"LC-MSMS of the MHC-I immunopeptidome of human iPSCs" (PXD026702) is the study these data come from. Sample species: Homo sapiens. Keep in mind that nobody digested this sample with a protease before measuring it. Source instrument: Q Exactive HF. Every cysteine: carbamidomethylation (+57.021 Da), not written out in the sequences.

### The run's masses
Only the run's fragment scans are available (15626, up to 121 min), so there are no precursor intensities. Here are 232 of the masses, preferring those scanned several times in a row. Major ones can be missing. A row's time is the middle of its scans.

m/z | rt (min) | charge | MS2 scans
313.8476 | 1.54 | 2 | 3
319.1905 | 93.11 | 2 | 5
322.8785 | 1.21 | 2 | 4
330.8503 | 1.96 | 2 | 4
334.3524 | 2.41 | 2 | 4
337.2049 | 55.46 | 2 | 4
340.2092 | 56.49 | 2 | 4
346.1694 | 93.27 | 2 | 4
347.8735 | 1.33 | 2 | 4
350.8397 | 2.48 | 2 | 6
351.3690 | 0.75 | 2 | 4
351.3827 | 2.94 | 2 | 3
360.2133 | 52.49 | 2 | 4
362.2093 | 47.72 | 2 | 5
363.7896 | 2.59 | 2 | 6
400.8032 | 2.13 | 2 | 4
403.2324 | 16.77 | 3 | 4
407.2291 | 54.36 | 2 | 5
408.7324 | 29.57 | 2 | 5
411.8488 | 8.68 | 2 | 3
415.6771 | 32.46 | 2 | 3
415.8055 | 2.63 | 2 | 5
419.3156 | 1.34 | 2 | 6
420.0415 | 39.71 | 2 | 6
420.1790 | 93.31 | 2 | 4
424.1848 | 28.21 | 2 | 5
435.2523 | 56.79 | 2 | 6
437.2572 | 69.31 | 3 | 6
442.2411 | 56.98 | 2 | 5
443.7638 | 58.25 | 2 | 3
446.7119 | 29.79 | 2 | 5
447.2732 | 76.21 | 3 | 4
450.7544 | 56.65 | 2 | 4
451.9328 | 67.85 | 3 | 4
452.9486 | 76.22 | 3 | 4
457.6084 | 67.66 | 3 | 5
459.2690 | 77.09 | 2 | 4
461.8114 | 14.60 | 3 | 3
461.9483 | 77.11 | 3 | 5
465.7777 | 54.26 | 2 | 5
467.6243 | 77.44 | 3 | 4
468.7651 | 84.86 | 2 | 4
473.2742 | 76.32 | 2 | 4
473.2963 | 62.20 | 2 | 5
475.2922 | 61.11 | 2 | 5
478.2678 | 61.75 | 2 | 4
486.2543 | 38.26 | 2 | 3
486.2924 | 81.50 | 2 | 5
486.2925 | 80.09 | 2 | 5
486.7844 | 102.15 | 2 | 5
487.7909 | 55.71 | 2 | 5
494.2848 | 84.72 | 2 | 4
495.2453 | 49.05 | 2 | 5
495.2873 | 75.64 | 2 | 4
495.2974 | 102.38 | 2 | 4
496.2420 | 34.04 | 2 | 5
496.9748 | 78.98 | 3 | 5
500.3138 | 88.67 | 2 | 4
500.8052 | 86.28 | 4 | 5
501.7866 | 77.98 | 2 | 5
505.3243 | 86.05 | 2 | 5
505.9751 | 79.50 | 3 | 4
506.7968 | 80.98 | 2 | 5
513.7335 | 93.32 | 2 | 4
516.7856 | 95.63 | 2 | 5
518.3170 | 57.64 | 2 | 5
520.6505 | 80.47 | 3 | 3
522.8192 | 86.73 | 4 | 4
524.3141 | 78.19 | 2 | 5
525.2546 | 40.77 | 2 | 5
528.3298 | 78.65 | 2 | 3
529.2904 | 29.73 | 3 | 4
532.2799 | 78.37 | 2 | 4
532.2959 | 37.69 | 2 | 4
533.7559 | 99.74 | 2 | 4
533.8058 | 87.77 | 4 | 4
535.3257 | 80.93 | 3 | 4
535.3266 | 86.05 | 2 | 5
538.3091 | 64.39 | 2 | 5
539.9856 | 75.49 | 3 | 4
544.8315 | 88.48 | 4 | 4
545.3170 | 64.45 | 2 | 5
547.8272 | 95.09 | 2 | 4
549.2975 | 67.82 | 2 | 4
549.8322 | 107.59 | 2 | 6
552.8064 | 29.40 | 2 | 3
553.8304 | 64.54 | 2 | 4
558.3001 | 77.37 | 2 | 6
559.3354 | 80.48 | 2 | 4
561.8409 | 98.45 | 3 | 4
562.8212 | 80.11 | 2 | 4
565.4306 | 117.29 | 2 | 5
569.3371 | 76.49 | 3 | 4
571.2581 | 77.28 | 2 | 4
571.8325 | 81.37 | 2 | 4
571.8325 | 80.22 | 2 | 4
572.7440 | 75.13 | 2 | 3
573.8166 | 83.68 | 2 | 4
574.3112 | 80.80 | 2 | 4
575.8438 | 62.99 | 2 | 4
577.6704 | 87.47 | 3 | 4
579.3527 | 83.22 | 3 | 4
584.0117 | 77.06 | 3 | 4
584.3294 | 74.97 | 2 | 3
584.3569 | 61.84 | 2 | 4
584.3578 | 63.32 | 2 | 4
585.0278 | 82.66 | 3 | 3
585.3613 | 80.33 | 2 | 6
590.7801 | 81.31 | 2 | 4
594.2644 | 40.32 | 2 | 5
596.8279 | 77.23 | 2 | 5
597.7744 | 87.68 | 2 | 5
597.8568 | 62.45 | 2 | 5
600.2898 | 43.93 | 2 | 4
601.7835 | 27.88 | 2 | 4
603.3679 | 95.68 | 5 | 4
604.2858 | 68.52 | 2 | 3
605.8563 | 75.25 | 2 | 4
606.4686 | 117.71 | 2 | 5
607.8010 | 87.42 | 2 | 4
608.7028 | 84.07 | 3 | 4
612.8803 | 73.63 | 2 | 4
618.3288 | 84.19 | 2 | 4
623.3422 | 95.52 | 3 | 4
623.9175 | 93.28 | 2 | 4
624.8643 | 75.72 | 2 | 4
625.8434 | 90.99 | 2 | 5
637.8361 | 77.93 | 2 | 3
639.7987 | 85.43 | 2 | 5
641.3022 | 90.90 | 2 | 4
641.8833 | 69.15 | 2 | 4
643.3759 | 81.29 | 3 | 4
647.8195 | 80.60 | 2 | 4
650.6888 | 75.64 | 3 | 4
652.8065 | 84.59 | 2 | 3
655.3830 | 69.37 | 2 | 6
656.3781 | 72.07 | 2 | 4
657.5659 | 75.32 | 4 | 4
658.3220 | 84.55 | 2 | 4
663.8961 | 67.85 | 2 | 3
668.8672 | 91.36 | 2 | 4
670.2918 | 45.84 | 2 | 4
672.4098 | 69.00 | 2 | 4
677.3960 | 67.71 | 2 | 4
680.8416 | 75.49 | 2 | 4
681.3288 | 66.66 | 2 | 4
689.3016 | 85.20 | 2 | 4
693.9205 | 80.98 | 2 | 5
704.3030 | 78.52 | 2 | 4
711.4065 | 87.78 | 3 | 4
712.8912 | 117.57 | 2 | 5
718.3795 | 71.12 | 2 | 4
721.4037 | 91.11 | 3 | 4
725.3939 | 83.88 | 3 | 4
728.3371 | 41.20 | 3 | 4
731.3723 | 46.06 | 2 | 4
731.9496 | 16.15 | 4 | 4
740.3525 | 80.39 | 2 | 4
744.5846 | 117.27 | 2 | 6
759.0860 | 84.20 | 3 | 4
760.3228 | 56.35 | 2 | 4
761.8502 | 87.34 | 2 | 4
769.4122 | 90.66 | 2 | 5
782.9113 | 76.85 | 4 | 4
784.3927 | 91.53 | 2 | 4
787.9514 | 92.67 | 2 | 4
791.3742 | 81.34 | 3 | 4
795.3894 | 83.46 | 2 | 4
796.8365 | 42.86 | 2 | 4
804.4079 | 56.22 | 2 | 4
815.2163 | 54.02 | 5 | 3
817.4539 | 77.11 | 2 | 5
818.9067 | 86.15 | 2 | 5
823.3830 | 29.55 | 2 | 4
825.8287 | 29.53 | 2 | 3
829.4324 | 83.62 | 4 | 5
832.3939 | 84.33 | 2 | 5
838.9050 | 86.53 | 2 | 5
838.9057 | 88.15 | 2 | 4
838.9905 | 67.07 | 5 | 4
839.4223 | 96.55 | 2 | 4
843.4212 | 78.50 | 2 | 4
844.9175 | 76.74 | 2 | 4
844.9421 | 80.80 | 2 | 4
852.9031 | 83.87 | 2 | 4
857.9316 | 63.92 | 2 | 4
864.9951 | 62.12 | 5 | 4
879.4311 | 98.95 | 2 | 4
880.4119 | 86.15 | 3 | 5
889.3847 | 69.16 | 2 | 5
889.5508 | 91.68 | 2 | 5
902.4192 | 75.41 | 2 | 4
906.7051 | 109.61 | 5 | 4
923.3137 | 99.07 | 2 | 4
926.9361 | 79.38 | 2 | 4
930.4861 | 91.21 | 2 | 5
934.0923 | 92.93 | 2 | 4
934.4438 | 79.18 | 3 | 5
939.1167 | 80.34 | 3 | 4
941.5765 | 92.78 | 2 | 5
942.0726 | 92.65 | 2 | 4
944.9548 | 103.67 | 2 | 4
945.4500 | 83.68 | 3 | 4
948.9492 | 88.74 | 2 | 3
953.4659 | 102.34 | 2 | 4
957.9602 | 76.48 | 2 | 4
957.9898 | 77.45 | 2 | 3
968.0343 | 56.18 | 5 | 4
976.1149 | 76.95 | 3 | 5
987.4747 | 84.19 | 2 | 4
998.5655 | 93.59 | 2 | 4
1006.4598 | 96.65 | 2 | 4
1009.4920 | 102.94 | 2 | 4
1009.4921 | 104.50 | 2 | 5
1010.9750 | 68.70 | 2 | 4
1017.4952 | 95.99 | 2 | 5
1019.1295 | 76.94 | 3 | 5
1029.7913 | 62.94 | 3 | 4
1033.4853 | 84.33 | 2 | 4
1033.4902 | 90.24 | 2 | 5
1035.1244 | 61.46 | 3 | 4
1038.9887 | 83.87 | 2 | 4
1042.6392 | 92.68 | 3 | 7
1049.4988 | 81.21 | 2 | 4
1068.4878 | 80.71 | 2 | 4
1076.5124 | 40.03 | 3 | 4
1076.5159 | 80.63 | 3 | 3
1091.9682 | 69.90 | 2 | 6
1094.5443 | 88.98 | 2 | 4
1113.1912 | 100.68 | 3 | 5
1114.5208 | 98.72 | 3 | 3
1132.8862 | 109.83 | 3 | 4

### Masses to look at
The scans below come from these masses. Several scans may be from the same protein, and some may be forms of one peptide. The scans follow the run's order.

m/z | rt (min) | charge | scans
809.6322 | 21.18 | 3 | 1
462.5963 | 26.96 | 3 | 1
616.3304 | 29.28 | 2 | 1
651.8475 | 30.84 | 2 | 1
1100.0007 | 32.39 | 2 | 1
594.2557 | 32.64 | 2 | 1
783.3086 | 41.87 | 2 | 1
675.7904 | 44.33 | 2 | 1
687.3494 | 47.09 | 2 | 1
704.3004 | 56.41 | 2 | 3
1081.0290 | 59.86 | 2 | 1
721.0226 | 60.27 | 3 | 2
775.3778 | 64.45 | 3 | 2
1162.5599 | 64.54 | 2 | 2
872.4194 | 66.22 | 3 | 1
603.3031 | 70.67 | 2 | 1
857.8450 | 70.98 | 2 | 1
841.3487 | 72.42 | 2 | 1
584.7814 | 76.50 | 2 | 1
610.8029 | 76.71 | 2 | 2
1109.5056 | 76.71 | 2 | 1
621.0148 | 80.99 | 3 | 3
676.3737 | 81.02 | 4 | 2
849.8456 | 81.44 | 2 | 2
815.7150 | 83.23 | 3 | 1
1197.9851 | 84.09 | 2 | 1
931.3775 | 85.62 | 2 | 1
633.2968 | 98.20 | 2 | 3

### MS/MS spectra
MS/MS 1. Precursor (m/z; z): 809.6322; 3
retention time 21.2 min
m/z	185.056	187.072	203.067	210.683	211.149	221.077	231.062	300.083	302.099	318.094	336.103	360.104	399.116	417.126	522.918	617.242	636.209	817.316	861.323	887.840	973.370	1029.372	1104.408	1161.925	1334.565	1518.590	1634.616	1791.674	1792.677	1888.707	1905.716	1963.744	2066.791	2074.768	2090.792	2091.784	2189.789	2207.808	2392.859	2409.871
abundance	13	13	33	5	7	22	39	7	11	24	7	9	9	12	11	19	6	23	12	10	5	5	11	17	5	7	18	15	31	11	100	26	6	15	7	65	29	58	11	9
Leading candidate: DDEKEAEEGEDDRDSANGEDDS - strong
Source protein: Heterogeneous nuclear ribonucleoproteins C1/C2 (HNRNPC, P07910)
Peak assignments:
b(17) 1905.716
b(19) 2091.784
b(2) 231.062
a(2) 203.067
b(16) isotope 1792.677
b(20)-NH3 2189.789
y(3)-H2O 318.094
b(7) 817.316
y(2) 221.077
b(5) 617.242
b(16) 1791.674
b(19)-NH3 2074.768
int EG 187.072
int GEDD 417.126
int GED 302.099
b(17)-NH3 1888.707
b(16)-NH3++ 887.840
b(3) 360.104
y(3) 336.103
b(13) 1518.590
y(6) 636.209
b(18)-NH3++ 973.370

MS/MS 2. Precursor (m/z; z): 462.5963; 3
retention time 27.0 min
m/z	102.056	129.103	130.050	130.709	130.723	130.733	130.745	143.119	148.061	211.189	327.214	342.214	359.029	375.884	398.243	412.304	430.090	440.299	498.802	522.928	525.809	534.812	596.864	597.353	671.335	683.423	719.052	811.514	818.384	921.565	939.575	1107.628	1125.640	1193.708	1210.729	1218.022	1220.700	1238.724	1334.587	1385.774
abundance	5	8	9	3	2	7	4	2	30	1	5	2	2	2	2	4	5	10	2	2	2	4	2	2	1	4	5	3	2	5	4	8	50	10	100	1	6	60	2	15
Leading candidate: RVAIKDKQEGIE - very strong
Source protein: DNA-directed RNA polymerase II subunit RPB11-a (POLR2J, P52435)
Peak assignments:
a(11) 1210.729
b(11) 1238.724
b(10) 1125.640
y(1) 148.061
prec 1385.774
b(4) 440.299
y(1)-H2O 130.050
b(10)-H2O 1107.628
Imm-E 102.056
b(8)-H2O 921.565
b(3) 327.214
b(8) 939.575
a(4) 412.304
b(6) 683.423
b(9)++ 534.812
b(7) 811.514
b(6)++ 342.214
y(7) 818.384
b(9)-H2O++ 525.809

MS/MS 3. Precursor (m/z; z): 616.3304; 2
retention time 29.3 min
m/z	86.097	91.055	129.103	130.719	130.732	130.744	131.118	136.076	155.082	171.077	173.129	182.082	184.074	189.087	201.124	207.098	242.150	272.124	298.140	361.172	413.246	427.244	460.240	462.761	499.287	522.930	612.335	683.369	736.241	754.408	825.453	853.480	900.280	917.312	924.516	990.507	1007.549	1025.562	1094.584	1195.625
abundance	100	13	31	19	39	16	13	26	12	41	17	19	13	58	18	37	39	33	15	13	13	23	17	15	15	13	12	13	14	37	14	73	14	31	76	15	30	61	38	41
Leading candidate: LQEKSPAVATST - very strong
Source protein: Ubiquitin-associated protein 2-like (UBAP2L, Q14157)
Peak assignments:
Imm-L/I 86.097
b(9) 924.516
b(8) 853.480
b(10) 1025.562
y(2)-H2O 189.087
b(2) 242.150
b(11)-H2O 1094.584
y(2) 207.098
b(7) 754.408
b(10)-H2O 1007.549
b(8)++ 427.244
y(5)-H2O 460.240
b(4) 499.287
y(10) 990.507
b(9)++ 462.761
y(4)-H2O 361.172
b(6) 683.369

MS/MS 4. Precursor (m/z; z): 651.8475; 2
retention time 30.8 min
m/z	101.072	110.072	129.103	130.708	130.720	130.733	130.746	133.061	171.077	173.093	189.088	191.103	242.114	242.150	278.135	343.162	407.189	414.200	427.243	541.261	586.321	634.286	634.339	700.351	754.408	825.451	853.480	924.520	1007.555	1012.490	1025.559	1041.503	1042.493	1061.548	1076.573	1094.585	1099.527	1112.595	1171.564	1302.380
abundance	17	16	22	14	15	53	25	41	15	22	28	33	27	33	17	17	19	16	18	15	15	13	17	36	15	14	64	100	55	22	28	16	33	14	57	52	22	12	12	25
Against scan 3, the neutral mass is about 71.03 Da heavier. Recurring here: that scan's b(2), b(7), b(8), b(8)++, b(9) and b(10). Shifted by that mass: scan 3's y(2) to 278.135 (y(3) here), y(10) to 1061.548 (y(11) here).
Leading candidate: LQEKSPAVATSTA - very strong
Source protein: Ubiquitin-associated protein 2-like (UBAP2L, Q14157)
Peak assignments:
b(9) 924.520
b(8) 853.480
b(10)-H2O 1007.555
b(11)-H2O 1094.585
y(2) 191.103
b(2) 242.150
int TS 189.088
b(10) 1025.559
y(2)-H2O 173.093
b(8)++ 427.243
Imm-Q 101.072
y(3) 278.135
int TS-H2O 171.077
b(7) 754.408
b(5) 586.321
y(11) 1061.548
b(11) 1112.595

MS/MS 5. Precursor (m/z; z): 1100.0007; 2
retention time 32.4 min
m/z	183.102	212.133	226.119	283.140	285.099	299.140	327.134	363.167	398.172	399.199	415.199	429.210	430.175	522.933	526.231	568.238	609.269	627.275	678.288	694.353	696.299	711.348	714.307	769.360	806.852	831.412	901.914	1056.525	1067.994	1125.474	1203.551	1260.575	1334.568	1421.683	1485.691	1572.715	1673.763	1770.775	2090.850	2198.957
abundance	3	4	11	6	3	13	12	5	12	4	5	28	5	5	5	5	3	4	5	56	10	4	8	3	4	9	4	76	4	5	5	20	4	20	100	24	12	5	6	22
Leading candidate: YYAQTSPQGM[+15.9949]PQHPPAPQGQ - very strong
Source protein: Far upstream element-binding protein 1 (FUBP1, Q96AE4)
Peak assignments:
y(14) 1485.691
y(10) 1056.525
y(7) 694.353
y(4) 429.210
y(15) 1572.715
y(14)-CH4SO 1421.683
y(12) 1260.575
a(2) 299.140
b(3) 398.172
b(2) 327.134
y(16) 1673.763
int PQ 226.119
b(6)-H2O 696.299
y(8) 831.412
b(6) 714.307
int PQG 283.140
int PQGM[+15.9949] 430.175
b(10)-H2O 1125.474
int YAQ 363.167
b(4) 526.231
b(16) 1770.775
y(11) 1203.551
b(5) 627.275
prec-CH4SO++ 1067.994
b(5)-H2O 609.269

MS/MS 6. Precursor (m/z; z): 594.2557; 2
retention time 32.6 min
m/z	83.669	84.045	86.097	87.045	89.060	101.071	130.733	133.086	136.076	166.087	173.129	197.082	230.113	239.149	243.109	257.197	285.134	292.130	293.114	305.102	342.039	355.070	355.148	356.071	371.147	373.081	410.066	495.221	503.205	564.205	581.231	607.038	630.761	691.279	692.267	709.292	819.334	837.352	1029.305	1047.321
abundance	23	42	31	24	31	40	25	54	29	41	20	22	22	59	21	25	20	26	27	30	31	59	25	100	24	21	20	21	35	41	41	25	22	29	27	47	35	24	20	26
Leading candidate: QHDEAQQNAF - strong
Source protein: Immunoglobulin G-binding protein A (spa, P38507, Staphylococcus aureus), a common contaminant
Peak assignments:
b(6) 709.292
Imm-E-H2O 84.045
y(1) 166.087
b(5) 581.231
b(5)-NH3 564.205
a(1) 101.071
b(7)-H2O 819.334
b(9)-NH3++ 503.205
b(6)-H2O 691.279
b(6)-NH3 692.267
b(6)++ 355.148
b(7) 837.352

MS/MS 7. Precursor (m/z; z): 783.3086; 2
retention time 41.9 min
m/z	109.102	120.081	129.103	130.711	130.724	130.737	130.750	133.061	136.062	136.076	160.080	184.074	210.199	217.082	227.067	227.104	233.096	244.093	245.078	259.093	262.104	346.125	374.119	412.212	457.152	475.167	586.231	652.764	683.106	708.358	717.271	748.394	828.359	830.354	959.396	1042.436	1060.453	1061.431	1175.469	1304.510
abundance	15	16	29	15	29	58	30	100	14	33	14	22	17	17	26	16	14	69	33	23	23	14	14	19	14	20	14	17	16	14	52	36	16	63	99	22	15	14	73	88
Leading candidate: MTDTHMLETDEEN - very strong
Source protein: DmX-like protein 1 (DMXL1, Q9Y485)
Peak assignments:
y(1) 133.061
b(8) 959.396
b(11) 1304.510
b(10) 1175.469
y(2)-H2O 244.093
b(7) 830.354
b(6) 717.271
y(2)-NH3 245.078
y(2) 262.104
int EE 259.093
b(9)-H2O 1042.436
int ETDE 475.167
int TD 217.082
b(11)++ 652.764
b(9) 1060.453
int ETD 346.125
b(2) 233.096
b(5) 586.231
y(3)-NH3 374.119

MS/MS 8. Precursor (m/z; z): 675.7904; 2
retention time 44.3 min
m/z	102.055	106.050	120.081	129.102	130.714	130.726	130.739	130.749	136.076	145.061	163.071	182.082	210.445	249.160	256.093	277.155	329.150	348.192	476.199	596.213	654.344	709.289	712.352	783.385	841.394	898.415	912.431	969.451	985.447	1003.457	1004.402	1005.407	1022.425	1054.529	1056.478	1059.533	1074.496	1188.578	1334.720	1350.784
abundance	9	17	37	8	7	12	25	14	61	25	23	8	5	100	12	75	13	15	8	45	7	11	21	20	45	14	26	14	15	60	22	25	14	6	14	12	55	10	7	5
Leading candidate: QHDEAQQNAFY - very strong
Source protein: Immunoglobulin G-binding protein A (spa, P38507, Staphylococcus aureus), a common contaminant
Peak assignments:
Imm-Y 136.076
y(7) 841.394
Imm-F 120.081
b(9)-NH3 1005.407
b(9) 1022.425
y(2) 329.150
b(6) 709.289
Imm-E 102.055
b(8)++ 476.199
y(1) 182.082

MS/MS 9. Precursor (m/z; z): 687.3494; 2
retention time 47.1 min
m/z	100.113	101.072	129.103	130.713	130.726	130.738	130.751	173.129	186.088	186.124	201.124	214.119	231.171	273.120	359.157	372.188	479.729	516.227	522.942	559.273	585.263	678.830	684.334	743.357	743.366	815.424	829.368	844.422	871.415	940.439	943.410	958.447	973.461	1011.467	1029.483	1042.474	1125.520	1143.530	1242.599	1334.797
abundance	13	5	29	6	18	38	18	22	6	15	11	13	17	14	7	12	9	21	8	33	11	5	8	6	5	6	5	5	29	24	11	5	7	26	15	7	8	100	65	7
Leading candidate: SLKDDPSQSANVL - very strong
Source protein: Immunoglobulin G-binding protein A (spa, P38507, Staphylococcus aureus), a common contaminant
Peak assignments:
b(11) 1143.530
b(12) 1242.599
b(5) 559.273
b(8) 871.415
b(10)-H2O 1011.467
b(9)-H2O 940.439
a(2) 173.129
y(2) 231.171
b(10) 1029.483
int NV-CO 186.124
int SAN 273.120
int NV 214.119
int SANV 372.188
int PSQSAN 585.263
b(2) 201.124
b(9)++ 479.729
b(11)-H2O 1125.520
int KDD 359.157
b(7) 743.357
int AN 186.088
y(8) 815.424
prec-NH3++ 678.830
b(9) 958.447
Imm-Q 101.072

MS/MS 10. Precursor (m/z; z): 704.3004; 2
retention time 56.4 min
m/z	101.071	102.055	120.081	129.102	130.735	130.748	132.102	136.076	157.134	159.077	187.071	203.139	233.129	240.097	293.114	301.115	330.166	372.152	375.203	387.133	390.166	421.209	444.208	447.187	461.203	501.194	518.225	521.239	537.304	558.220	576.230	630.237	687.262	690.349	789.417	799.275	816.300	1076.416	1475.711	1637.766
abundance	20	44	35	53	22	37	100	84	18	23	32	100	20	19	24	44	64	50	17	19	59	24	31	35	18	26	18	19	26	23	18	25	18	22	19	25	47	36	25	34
Leading candidate: DANAEEEGPYEAL - very strong
Source protein: Ankyrin repeat and SAM domain-containing protein 1A (ANKS1A, Q92625)
Peak assignments:
y(2) 203.139
y(1) 132.102
Imm-Y 136.076
int PYE 390.166
b(4) 372.152
b(8) 816.300
Imm-E 102.055
b(3) 301.115
b(10) 1076.416
int EGPY 447.187
b(2) 187.071
b(5) 501.194
b(8)-NH3 799.275
b(6) 630.237
int YE 293.114
a(2) 159.077
int PYEA 461.203

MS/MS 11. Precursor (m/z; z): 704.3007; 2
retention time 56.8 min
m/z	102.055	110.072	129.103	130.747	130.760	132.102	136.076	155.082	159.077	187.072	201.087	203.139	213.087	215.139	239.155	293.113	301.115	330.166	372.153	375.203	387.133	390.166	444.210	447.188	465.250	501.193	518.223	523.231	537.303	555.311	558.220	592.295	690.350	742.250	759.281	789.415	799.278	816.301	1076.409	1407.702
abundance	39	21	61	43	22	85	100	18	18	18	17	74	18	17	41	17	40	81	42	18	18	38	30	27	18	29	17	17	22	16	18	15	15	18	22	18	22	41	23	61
The same precursor as scan 10 and at about the same time. The peaks in common include scan 10's b(2), b(3), b(4), b(5), b(8), b(10), y(1) and y(2).
Leading candidate: DANAEEEGPYEAL - very strong
Source protein: Ankyrin repeat and SAM domain-containing protein 1A (ANKS1A, Q92625)
Peak assignments:
Imm-Y 136.076
y(1) 132.102
y(2) 203.139
b(4) 372.153
b(8) 816.301
b(3) 301.115
Imm-E 102.055
int PYE 390.166
b(5) 501.193
int EGPY 447.188
b(10) 1076.409
b(7) 759.281
b(8)-NH3 799.278
b(2) 187.072
b(7)-NH3 742.250
a(2) 159.077
int GP 155.082
int YE 293.113
int AE 201.087
y(5) 592.295

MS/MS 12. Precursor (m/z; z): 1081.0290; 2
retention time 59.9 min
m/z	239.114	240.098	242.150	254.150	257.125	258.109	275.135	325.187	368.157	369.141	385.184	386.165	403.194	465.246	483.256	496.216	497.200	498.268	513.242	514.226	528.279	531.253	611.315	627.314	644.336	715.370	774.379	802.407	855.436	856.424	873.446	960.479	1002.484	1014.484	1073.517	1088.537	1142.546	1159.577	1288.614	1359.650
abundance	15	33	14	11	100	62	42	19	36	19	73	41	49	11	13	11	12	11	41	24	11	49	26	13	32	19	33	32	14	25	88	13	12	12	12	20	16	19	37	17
Leading candidate: GPVASAQYVSQAEASALQQQQ - very strong
Source protein: Leukocyte receptor cluster member 8 (LENG8, Q96PV6)
Peak assignments:
y(2)-H2O 257.125
b(9) 873.446
y(3)-H2O 385.184
y(2)-NH3 258.109
y(4) 531.253
y(3) 403.194
y(2) 275.135
y(4)-H2O 513.242
y(3)-NH3 386.165
b(13) 1288.614
b(8) 774.379
y(7) 802.407
y(5) 644.336
b(7) 611.315
b(9)-NH3 856.424
y(4)-NH3 514.226
b(11) 1088.537
y(6) 715.370
b(4) 325.187
b(12) 1159.577
b(14) 1359.650
b(12)-NH3 1142.546
b(9)-H2O 855.436
int LQ 242.150
b(10) 960.479
b(6) 483.256
y(5)-NH3 627.314
y(9) 1002.484
y(10) 1073.517
b(3) 254.150
b(6)-H2O 465.246
int LQQQ 498.268

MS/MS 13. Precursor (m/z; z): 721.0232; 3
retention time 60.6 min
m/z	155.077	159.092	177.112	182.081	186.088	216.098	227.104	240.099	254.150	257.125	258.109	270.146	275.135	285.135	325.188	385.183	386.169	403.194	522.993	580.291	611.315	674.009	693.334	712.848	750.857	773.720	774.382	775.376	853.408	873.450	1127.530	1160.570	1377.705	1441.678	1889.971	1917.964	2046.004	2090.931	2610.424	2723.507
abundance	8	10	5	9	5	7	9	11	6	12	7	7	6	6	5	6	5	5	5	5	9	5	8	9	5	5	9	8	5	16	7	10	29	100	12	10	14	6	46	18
Same neutral mass as scan 12, in a different charge state. Recurring here: scan 12's b(3), b(4), b(7), b(8), b(9), y(2) and y(3).
Leading candidate: GPVASAQYVSQAEASALQQQQ - strong
Source protein: Leukocyte receptor cluster member 8 (LENG8, Q96PV6)
Peak assignments:
b(9) 873.450
y(2)-H2O 257.125
b(8) 774.382
b(7) 611.315
y(2)-NH3 258.109
y(2) 275.135
b(3) 254.150
y(3)-H2O 385.183
b(4) 325.188
y(3) 403.194
y(3)-NH3 386.169

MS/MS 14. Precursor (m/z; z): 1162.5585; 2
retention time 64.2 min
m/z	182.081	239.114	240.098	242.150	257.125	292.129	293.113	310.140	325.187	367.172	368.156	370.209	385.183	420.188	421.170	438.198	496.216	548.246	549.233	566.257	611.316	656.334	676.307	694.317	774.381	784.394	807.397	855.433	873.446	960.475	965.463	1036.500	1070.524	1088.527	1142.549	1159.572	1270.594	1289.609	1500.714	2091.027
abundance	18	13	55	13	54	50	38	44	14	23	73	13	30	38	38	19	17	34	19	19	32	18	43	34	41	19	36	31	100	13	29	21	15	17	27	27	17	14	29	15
Relative to scan 13, the neutral mass is about 163.05 Da heavier. Shared peaks include scan 13's b(4), b(7), b(8) and b(9). Moved by the same mass: scan 13's y(2) to 438.198 (y(3) here), y(3) to 566.257 (y(4) here).
Leading candidate: GPVASAQYVSQAEASALQQQQY - very strong
Source protein: Leukocyte receptor cluster member 8 (LENG8, Q96PV6)
Peak assignments:
b(9) 873.446
int QQ 257.125
y(2)-H2O 292.129
y(2) 310.140
b(8) 774.381
y(2)-NH3 293.113
y(3)-H2O 420.188
y(3)-NH3 421.170
y(6) 807.397
y(4)-H2O 548.246
y(5) 694.317
b(7) 611.316
b(9)-H2O 855.433
int QQQ 385.183
y(8) 965.463
b(16)-NH3 1500.714
b(12)-NH3 1142.549
b(12) 1159.572
y(9) 1036.500
y(4) 566.257
y(3) 438.198
y(4)-NH3 549.233
y(1) 182.081
b(11) 1088.527
b(13)-H2O 1270.594
b(11)-H2O 1070.524
b(4) 325.187
int LQ 242.150
int LQQ 370.209
b(10) 960.475

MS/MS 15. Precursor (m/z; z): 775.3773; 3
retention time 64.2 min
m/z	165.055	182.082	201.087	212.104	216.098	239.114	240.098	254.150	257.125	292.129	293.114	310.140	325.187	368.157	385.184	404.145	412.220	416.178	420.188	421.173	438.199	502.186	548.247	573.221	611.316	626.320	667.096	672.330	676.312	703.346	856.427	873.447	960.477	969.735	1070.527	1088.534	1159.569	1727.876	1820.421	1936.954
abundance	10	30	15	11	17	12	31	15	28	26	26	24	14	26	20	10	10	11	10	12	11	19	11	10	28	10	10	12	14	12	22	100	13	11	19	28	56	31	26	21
The same neutral mass as scan 14, at another charge and at about the same time. Shared peaks include scan 14's b(7), b(9), b(10), b(11), b(12), y(1), y(2) and y(3).
Leading candidate: GPVASAQYVSQAEASALQQQQY - very strong
Source protein: Leukocyte receptor cluster member 8 (LENG8, Q96PV6)
Peak assignments:
b(9) 873.447
b(12) 1159.569
y(1) 182.082
int QQ 257.125
b(7) 611.316
b(11) 1088.534
y(2)-H2O 292.129
y(2)-NH3 293.114
y(2) 310.140
b(9)-NH3 856.427
int QQQ 385.184
b(11)-H2O 1070.527
int SQ 216.098
int AE 201.087
b(3) 254.150
b(4) 325.187
b(10) 960.477
y(3)-NH3 421.173
int SQAE 416.178
y(3) 438.199
y(4)-H2O 548.247
y(3)-H2O 420.188
b(5) 412.220

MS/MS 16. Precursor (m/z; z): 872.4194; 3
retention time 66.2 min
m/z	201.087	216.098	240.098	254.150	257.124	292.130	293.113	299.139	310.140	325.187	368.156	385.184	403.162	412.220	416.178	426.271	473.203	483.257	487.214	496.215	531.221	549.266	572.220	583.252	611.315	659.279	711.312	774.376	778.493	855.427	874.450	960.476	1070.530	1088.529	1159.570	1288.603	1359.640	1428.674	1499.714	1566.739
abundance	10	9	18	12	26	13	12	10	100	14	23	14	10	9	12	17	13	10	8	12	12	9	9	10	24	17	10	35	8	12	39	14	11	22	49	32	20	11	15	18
Against scan 15, the neutral mass is about 291.13 Da heavier. The peaks in common include that scan's b(3), b(4), b(5), b(7), b(10), b(11) and b(12). Moved by the same mass: that scan's y(1) to 473.203 (y(3) here).
Leading candidate: GPVASAQYVSQAEASALQQQQYYQ - very strong
Source protein: Leukocyte receptor cluster member 8 (LENG8, Q96PV6)
Peak assignments:
y(2) 310.140
b(12) 1159.570
b(8) 774.376
b(13) 1288.603
int QQ 257.124
b(7) 611.315
b(11) 1088.529
b(14) 1359.640
b(16)-H2O 1499.714
b(4) 325.187
b(10) 960.476
int QQQ 385.184
y(3) 473.203
y(2)-H2O 292.130
b(3) 254.150
y(2)-NH3 293.113
int SQAE 416.178
b(9)-H2O 855.427
b(15)-H2O 1428.674
b(11)-H2O 1070.530
y(4)-H2O 583.252
b(6) 483.257
int AE 201.087
int SQ 216.098
b(5) 412.220

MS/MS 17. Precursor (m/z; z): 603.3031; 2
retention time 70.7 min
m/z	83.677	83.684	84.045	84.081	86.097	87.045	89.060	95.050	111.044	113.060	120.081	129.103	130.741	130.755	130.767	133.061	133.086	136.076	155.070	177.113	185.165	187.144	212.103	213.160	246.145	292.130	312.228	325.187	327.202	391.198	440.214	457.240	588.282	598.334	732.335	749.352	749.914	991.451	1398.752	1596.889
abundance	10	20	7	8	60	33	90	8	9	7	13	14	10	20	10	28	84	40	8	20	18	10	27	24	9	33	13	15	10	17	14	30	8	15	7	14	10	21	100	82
Leading candidate: YQVLNMPNLN - very strong
Source protein: Immunoglobulin G-binding protein A (spa, P38507, Staphylococcus aureus), a common contaminant
Peak assignments:
Imm-L/I 86.097
Imm-Y 136.076
b(2) 292.130
y(4) 457.240
y(1) 133.061
b(3) 391.198
int PNL 325.187
y(4)-NH3 440.214
int VLN 327.202
y(2) 246.145
y(5) 588.282
b(6)-NH3 732.335
Imm-Q-NH3 84.045

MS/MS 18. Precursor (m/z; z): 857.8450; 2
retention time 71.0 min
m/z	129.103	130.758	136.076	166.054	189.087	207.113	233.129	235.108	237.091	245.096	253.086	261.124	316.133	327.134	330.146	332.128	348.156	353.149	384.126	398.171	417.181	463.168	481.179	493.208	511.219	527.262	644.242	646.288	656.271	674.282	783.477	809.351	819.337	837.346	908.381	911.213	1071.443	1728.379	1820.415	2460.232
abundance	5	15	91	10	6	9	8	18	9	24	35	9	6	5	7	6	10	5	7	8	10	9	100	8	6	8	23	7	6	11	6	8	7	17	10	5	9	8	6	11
Leading candidate: YAYPYSYYYPMSM[+15.9949] - very strong
Source protein: Leukocyte receptor cluster member 8 (LENG8, Q96PV6)
Peak assignments:
y(4) 481.179
Imm-Y 136.076
y(2) 253.086
y(5) 644.242
b(2) 235.108
int PYSYYY 837.346
int PYSYY 674.282
y(1) 166.054
y(4)-CH4SO 417.181
int PYS 348.156
b(7) 908.381
y(4)-H2O 463.168
int YP 261.124
a(2) 207.113
b(8) 1071.443
b(3) 398.171
int YP-CO 233.129
y(3) 384.126
int PYS-H2O 330.146
int PMS 316.133
int YPYS 511.219
y(2)-CH4SO 189.087
int YY 327.134

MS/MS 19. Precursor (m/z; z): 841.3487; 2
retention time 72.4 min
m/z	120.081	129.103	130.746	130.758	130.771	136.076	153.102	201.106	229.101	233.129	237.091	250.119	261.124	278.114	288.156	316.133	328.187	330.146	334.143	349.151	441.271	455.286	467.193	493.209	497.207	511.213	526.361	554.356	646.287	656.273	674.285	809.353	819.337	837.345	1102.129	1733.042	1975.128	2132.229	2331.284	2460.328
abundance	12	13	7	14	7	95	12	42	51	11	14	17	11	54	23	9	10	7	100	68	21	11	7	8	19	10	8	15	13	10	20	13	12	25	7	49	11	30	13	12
Leading candidate: NYAYPYSYYYPMS - strong
Source protein: Leukocyte receptor cluster member 8 (LENG8, Q96PV6)
Peak assignments:
y(3) 334.143
Imm-Y 136.076
b(3) 349.151
b(2) 278.114
int PM 229.101
int PM-CO 201.106
int PYSYYY 837.345
int PYSYY 674.285
y(4) 497.207
a(2) 250.119
y(2) 237.091
int YP 261.124
int YP-CO 233.129
y(3)-H2O 316.133

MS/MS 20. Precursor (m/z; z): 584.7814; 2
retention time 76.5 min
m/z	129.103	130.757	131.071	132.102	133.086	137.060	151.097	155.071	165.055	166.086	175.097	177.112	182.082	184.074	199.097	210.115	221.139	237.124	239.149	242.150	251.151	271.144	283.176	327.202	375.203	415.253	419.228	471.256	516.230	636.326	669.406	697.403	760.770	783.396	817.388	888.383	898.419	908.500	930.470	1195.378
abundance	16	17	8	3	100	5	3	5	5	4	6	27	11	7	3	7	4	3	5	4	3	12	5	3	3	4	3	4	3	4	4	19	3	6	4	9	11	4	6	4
Leading candidate: AAQDFFQRW - moderate
Source protein: AP-2 complex subunit alpha-1 (AP2A1, O95782), if the peptide is right
Peak assignments:
b(3) 271.144
y(6) 898.419
y(5) 783.396
y(4) 636.326

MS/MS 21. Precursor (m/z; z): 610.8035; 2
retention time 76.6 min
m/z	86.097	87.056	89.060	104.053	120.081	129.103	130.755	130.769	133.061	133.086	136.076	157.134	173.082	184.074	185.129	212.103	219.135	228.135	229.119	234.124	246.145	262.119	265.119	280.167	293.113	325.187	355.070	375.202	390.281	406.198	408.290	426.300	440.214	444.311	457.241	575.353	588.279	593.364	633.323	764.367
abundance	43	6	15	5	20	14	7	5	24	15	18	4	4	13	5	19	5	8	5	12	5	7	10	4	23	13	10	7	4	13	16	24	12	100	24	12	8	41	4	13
Leading candidate: YEILNMPNLN - very strong
Source protein: Immunoglobulin G-binding protein A (spa, P38507, Staphylococcus aureus), a common contaminant
Peak assignments:
Imm-L/I 86.097
y(1) 133.061
y(4) 457.241
b(2) 293.113
Imm-Y 136.076
b(3) 406.198
int PNL 325.187
b(6) 764.367
y(4)-NH3 440.214
a(2) 265.119
y(2)-H2O 228.135
y(5) 588.279
Imm-N 87.056
Imm-M 104.053
y(2) 246.145
y(2)-NH3 229.119
b(5) 633.323

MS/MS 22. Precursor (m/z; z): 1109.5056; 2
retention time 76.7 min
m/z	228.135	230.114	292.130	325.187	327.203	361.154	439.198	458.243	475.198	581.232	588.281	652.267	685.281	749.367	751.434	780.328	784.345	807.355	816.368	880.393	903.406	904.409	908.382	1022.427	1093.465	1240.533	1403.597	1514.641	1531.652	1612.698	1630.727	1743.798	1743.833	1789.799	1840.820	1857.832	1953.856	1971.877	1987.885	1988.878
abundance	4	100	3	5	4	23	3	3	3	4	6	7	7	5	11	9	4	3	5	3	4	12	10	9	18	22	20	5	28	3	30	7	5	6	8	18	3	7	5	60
Leading candidate: AQHDEAQQNAFYQVLNMPN - very strong
Source protein: Immunoglobulin G-binding protein A (spa, P38507, Staphylococcus aureus), a common contaminant
Peak assignments:
y(2) 230.114
b(17) 1988.878
b(14) 1630.727
b(13) 1531.652
y(3) 361.154
b(11) 1240.533
b(12) 1403.597
b(16) 1857.832
b(10) 1093.465
b(8) 908.382
b(7) 780.328
b(9) 1022.427
b(16)-NH3 1840.820
b(17)-NH3 1971.877
b(15) 1743.798
b(6) 652.267
y(5) 588.281
b(13)-NH3 1514.641
int QV 228.135
b(5) 581.232
int VLN 327.203
int YQ 292.130
b(14)-NH3++ 807.355
y(4) 475.198
int VLNM 458.243
b(14)-H2O 1612.698
a(8) 880.393
int FYQ 439.198

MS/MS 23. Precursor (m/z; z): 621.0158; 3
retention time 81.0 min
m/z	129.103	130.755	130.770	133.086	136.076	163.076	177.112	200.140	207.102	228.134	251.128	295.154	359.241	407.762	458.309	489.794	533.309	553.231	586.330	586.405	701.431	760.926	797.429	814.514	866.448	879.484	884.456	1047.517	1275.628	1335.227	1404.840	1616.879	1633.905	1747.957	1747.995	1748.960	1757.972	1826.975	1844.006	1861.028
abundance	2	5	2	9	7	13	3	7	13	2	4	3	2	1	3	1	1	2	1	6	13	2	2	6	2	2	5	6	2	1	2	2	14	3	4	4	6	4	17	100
Leading candidate: NLNDRLASYLDKVRAL - very strong
Source protein: Keratin, type I cytoskeletal 10 (KRT10, P13645) (or a close relative)
Peak assignments:
prec 1861.028
y(14) 1633.905
y(6) 701.431
a(2) 200.140
Imm-Y 136.076
b(9) 1047.517
y(5) 586.405
y(7) 814.514
b(8) 884.456
y(4) 458.309
y(14)-NH3 1616.879
b(11) 1275.628
b(7) 797.429
y(12) 1404.840
b(2) 228.134
b(8)-H2O 866.448
y(3) 359.241
y(7)++ 407.762

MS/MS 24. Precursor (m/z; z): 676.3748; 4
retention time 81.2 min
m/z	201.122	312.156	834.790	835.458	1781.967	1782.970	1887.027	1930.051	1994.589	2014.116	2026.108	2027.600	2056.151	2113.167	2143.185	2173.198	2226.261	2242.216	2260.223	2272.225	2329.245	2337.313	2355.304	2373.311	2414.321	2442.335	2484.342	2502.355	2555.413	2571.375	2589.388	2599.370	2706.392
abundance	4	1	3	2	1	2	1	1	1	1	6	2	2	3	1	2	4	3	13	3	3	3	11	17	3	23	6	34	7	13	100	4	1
Leading candidate: ISELSLLEERFRVAIKDKQEGIE - strong
Source protein: DNA-directed RNA polymerase II subunit RPB11-a (POLR2J, P52435)
Peak assignments:
y(22) 2589.388
y(21) 2502.355
b(21) 2442.335
y(20) 2373.311
y(19) 2260.223
y(22)-H2O 2571.375
y(20)-H2O 2355.304
b(22) 2555.413
y(21)-H2O 2484.342
b(2) 201.122
y(21)+++ 834.790
y(19)-H2O 2242.216
y(18) 2173.198
b(3)-H2O 312.156

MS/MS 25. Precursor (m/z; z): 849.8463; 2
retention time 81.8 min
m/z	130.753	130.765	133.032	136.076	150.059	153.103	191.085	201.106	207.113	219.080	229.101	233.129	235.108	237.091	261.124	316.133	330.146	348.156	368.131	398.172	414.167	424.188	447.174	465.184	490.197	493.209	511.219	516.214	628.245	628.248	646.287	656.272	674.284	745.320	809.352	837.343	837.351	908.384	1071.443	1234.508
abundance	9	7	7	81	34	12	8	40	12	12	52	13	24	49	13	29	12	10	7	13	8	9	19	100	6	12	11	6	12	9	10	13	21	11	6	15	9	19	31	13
Against scan 18, the neutral mass is about 16.00 Da lighter. Shared peaks include scan 18's b(2), b(3), b(7) and b(8). Moved by the same mass: scan 18's y(1) to 150.059, y(2) to 237.091, y(3) to 368.131, y(4) to 465.184, y(5) to 628.248.
Leading candidate: YAYPYSYYYPMSM - very strong
Source protein: Leukocyte receptor cluster member 8 (LENG8, Q96PV6)
Peak assignments:
y(4) 465.184
Imm-Y 136.076
int PM 229.101
y(2) 237.091
int PM-CO 201.106
y(1) 150.059
b(8) 1071.443
int PMS 316.133
b(2) 235.108
int PYSYY 674.284
y(4)-H2O 447.174
b(7) 908.384
int PYSYYY 837.343
b(9) 1234.508
b(3) 398.172
int YP 261.124
int YP-CO 233.129
int PYS-H2O 330.146
a(2) 207.113
y(2)-H2O 219.080
int YPYS 511.219
b(6) 745.320
int PYS 348.156
int YPY 424.188
y(5) 628.248
int YSY 414.167
y(3) 368.131
int YYY 490.197

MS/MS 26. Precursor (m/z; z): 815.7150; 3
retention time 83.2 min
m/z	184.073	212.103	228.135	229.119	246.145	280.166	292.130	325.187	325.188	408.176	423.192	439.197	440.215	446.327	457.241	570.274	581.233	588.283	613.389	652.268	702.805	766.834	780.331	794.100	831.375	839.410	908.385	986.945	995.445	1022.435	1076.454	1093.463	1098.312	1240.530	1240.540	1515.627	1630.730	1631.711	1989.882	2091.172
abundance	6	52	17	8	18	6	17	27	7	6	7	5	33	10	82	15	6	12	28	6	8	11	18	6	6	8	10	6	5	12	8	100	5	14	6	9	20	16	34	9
Relative to scan 22, the neutral mass is about 227.13 Da heavier. The peaks in common include that scan's b(5), b(6), b(7), b(8), b(9), b(10), b(11) and b(14). Shifted by that mass: that scan's y(2) to 457.241 (y(4) here), y(3) to 588.283 (y(5) here).
Leading candidate: AQHDEAQQNAFYQVLNMPNLN - very strong
Source protein: Immunoglobulin G-binding protein A (spa, P38507, Staphylococcus aureus), a common contaminant
Peak assignments:
b(10) 1093.463
y(4) 457.241
int PN 212.103
y(4)-NH3 440.215
b(14) 1630.730
y(2) 246.145
b(7) 780.331
y(2)-H2O 228.135
int YQ 292.130
b(11) 1240.530
b(9) 1022.435
y(5) 588.283
b(8) 908.385
b(10)-NH3 1076.454
y(2)-NH3 229.119
int PNL 325.188
b(6) 652.268
b(5) 581.233
int FYQ 439.197

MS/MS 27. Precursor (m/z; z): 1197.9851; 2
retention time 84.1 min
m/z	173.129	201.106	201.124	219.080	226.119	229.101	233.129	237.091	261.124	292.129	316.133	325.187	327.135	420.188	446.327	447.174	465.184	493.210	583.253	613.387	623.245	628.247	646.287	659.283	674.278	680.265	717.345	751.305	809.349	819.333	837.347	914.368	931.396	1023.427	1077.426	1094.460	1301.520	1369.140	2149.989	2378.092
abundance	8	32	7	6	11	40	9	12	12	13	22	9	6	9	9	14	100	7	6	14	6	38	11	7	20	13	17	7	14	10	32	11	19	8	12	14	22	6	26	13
Compared with scan 25, the neutral mass is about 696.28 Da heavier. Shared peaks include scan 25's y(2), y(4) and y(5). Moved by the same mass: that scan's b(2) to 931.396 (b(7) here), b(3) to 1094.460 (b(8) here).
Leading candidate: YQQYNYAYPYSYYYPMSM - strong
Source protein: Leukocyte receptor cluster member 8 (LENG8, Q96PV6)
Peak assignments:
y(4) 465.184
int PM 229.101
y(5) 628.247
int PM-CO 201.106
int PYSYYY 837.347
y(10) 1301.520
int PMS 316.133
int PYSYY 674.278
b(7) 931.396
y(4)-H2O 447.174
b(8) 1094.460
b(5)-NH3 680.265
b(2) 292.129
b(8)-NH3 1077.426
int YP 261.124
y(2) 237.091
b(7)-NH3 914.368
b(3) 420.188
int YP-CO 233.129
y(2)-H2O 219.080
b(4) 583.253
int YY 327.135

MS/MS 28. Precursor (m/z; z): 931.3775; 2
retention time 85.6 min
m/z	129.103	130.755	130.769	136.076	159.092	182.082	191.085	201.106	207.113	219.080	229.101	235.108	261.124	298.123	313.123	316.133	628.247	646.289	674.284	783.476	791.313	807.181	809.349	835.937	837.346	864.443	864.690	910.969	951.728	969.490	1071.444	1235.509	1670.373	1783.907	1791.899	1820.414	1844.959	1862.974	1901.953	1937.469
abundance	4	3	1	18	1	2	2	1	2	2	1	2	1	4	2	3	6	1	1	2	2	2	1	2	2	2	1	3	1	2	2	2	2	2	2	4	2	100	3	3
Relative to scan 25, the neutral mass is about 163.06 Da heavier. Shared peaks include that scan's b(2) and b(8). Shifted by that mass: scan 25's y(1) to 313.123 (y(2) here), y(4) to 628.247 (y(5) here), y(5) to 791.313 (y(6) here).
Leading candidate: YAYPYSYYYPMSMY - strong
Source protein: Leukocyte receptor cluster member 8 (LENG8, Q96PV6)
Peak assignments:
Imm-Y 136.076
y(5) 628.247
y(1) 182.082
b(2) 235.108
b(8) 1071.444
y(2) 313.123
y(6) 791.313
a(2) 207.113

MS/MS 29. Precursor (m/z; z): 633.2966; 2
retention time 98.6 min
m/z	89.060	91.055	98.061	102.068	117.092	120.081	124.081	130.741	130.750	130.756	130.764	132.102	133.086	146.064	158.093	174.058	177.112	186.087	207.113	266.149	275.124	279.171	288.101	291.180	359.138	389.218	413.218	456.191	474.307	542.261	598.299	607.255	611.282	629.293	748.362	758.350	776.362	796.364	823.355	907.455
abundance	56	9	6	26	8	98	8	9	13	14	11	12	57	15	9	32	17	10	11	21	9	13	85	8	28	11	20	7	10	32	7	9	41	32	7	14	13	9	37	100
Leading candidate: [+42.0106]-MNAPPAFESFL - very strong
Source protein: DNA-directed RNA polymerase II subunit RPB11-a (POLR2J, P52435) (or a close relative)
Peak assignments:
y(8) 907.455
Imm-F 120.081
b(2) 288.101
b(1) 174.058
int PPAFE 542.261
int PPAFES 629.293
b(3) 359.138
int APP 266.149
int PPAF 413.218
a(1) 146.064
y(2) 279.171
y(1) 132.102
int NA 186.087
int NA-CO 158.093
b(6)-NH3 607.255
b(4) 456.191

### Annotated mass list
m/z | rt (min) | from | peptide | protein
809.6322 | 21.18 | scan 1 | DDEKEAEEGEDDRDSANGEDDS | HNRNPC
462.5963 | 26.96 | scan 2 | RVAIKDKQEGIE | POLR2J
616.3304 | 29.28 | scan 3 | LQEKSPAVATST | UBAP2L
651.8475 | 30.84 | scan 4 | LQEKSPAVATSTA | UBAP2L
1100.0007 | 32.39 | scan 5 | YYAQTSPQGM[+15.9949]PQHPPAPQGQ | FUBP1
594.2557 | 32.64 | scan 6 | QHDEAQQNAF | spa of Staphylococcus aureus, a contaminant
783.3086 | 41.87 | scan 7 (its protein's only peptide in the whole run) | MTDTHMLETDEEN | DMXL1 (rests on one peptide)
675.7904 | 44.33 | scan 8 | QHDEAQQNAFY | spa of Staphylococcus aureus, a contaminant
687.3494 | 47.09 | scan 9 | SLKDDPSQSANVL | spa of Staphylococcus aureus, a contaminant
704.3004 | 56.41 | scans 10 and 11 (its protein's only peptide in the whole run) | DANAEEEGPYEAL | ANKS1A (rests on one peptide)
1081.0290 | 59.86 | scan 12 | GPVASAQYVSQAEASALQQQQ | LENG8
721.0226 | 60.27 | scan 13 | GPVASAQYVSQAEASALQQQQ | LENG8
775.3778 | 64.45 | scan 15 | GPVASAQYVSQAEASALQQQQY | LENG8
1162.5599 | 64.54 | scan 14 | GPVASAQYVSQAEASALQQQQY | LENG8
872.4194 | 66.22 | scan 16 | GPVASAQYVSQAEASALQQQQYYQ | LENG8
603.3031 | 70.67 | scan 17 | YQVLNMPNLN | spa of Staphylococcus aureus, a contaminant
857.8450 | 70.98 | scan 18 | YAYPYSYYYPMSM[+15.9949] | LENG8
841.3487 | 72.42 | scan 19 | NYAYPYSYYYPMS | LENG8
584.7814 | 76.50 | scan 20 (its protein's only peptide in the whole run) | AAQDFFQRW (uncertain) | AP2A1, if the peptide is right (rests on one peptide)
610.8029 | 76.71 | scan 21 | YEILNMPNLN | spa of Staphylococcus aureus, a contaminant
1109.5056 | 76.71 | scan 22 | AQHDEAQQNAFYQVLNMPN | spa of Staphylococcus aureus, a contaminant
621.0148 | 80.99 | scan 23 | NLNDRLASYLDKVRAL | KRT10 (or a close relative)
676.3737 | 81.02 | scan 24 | ISELSLLEERFRVAIKDKQEGIE | POLR2J
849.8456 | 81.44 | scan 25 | YAYPYSYYYPMSM | LENG8
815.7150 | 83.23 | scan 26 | AQHDEAQQNAFYQVLNMPNLN | spa of Staphylococcus aureus, a contaminant
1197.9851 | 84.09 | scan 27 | YQQYNYAYPYSYYYPMSM | LENG8
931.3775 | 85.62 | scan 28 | YAYPYSYYYPMSMY | LENG8
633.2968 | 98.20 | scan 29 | [+42.0106]-MNAPPAFESFL | POLR2J (or a close relative)

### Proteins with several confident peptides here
- Scans 2, 24 and 29: 3 peptides of DNA-directed RNA polymerase II subunit RPB11-a (POLR2J, P52435). These scans cover residues 1-11 and 95-117 of its 117 residues. 1 of the peptides could also come from a close relative.
- Scans 3 and 4: 2 peptides of Ubiquitin-associated protein 2-like (UBAP2L, Q14157). These scans cover residues 435-447 of its 1087 residues.
- Scans 6, 8, 9, 17, 21, 22 and 26: 7 peptides of Immunoglobulin G-binding protein A (spa, P38507, Staphylococcus aureus), a common contaminant. These scans cover residues 37-57, 67-79 and 109-118 of its 508 residues.
- Scans 12, 13, 14, 15, 16, 18, 19, 25, 27 and 28: 7 peptides of Leukocyte receptor cluster member 8 (LENG8, Q96PV6). These scans cover residues 65-88 and 90-108 of its 800 residues.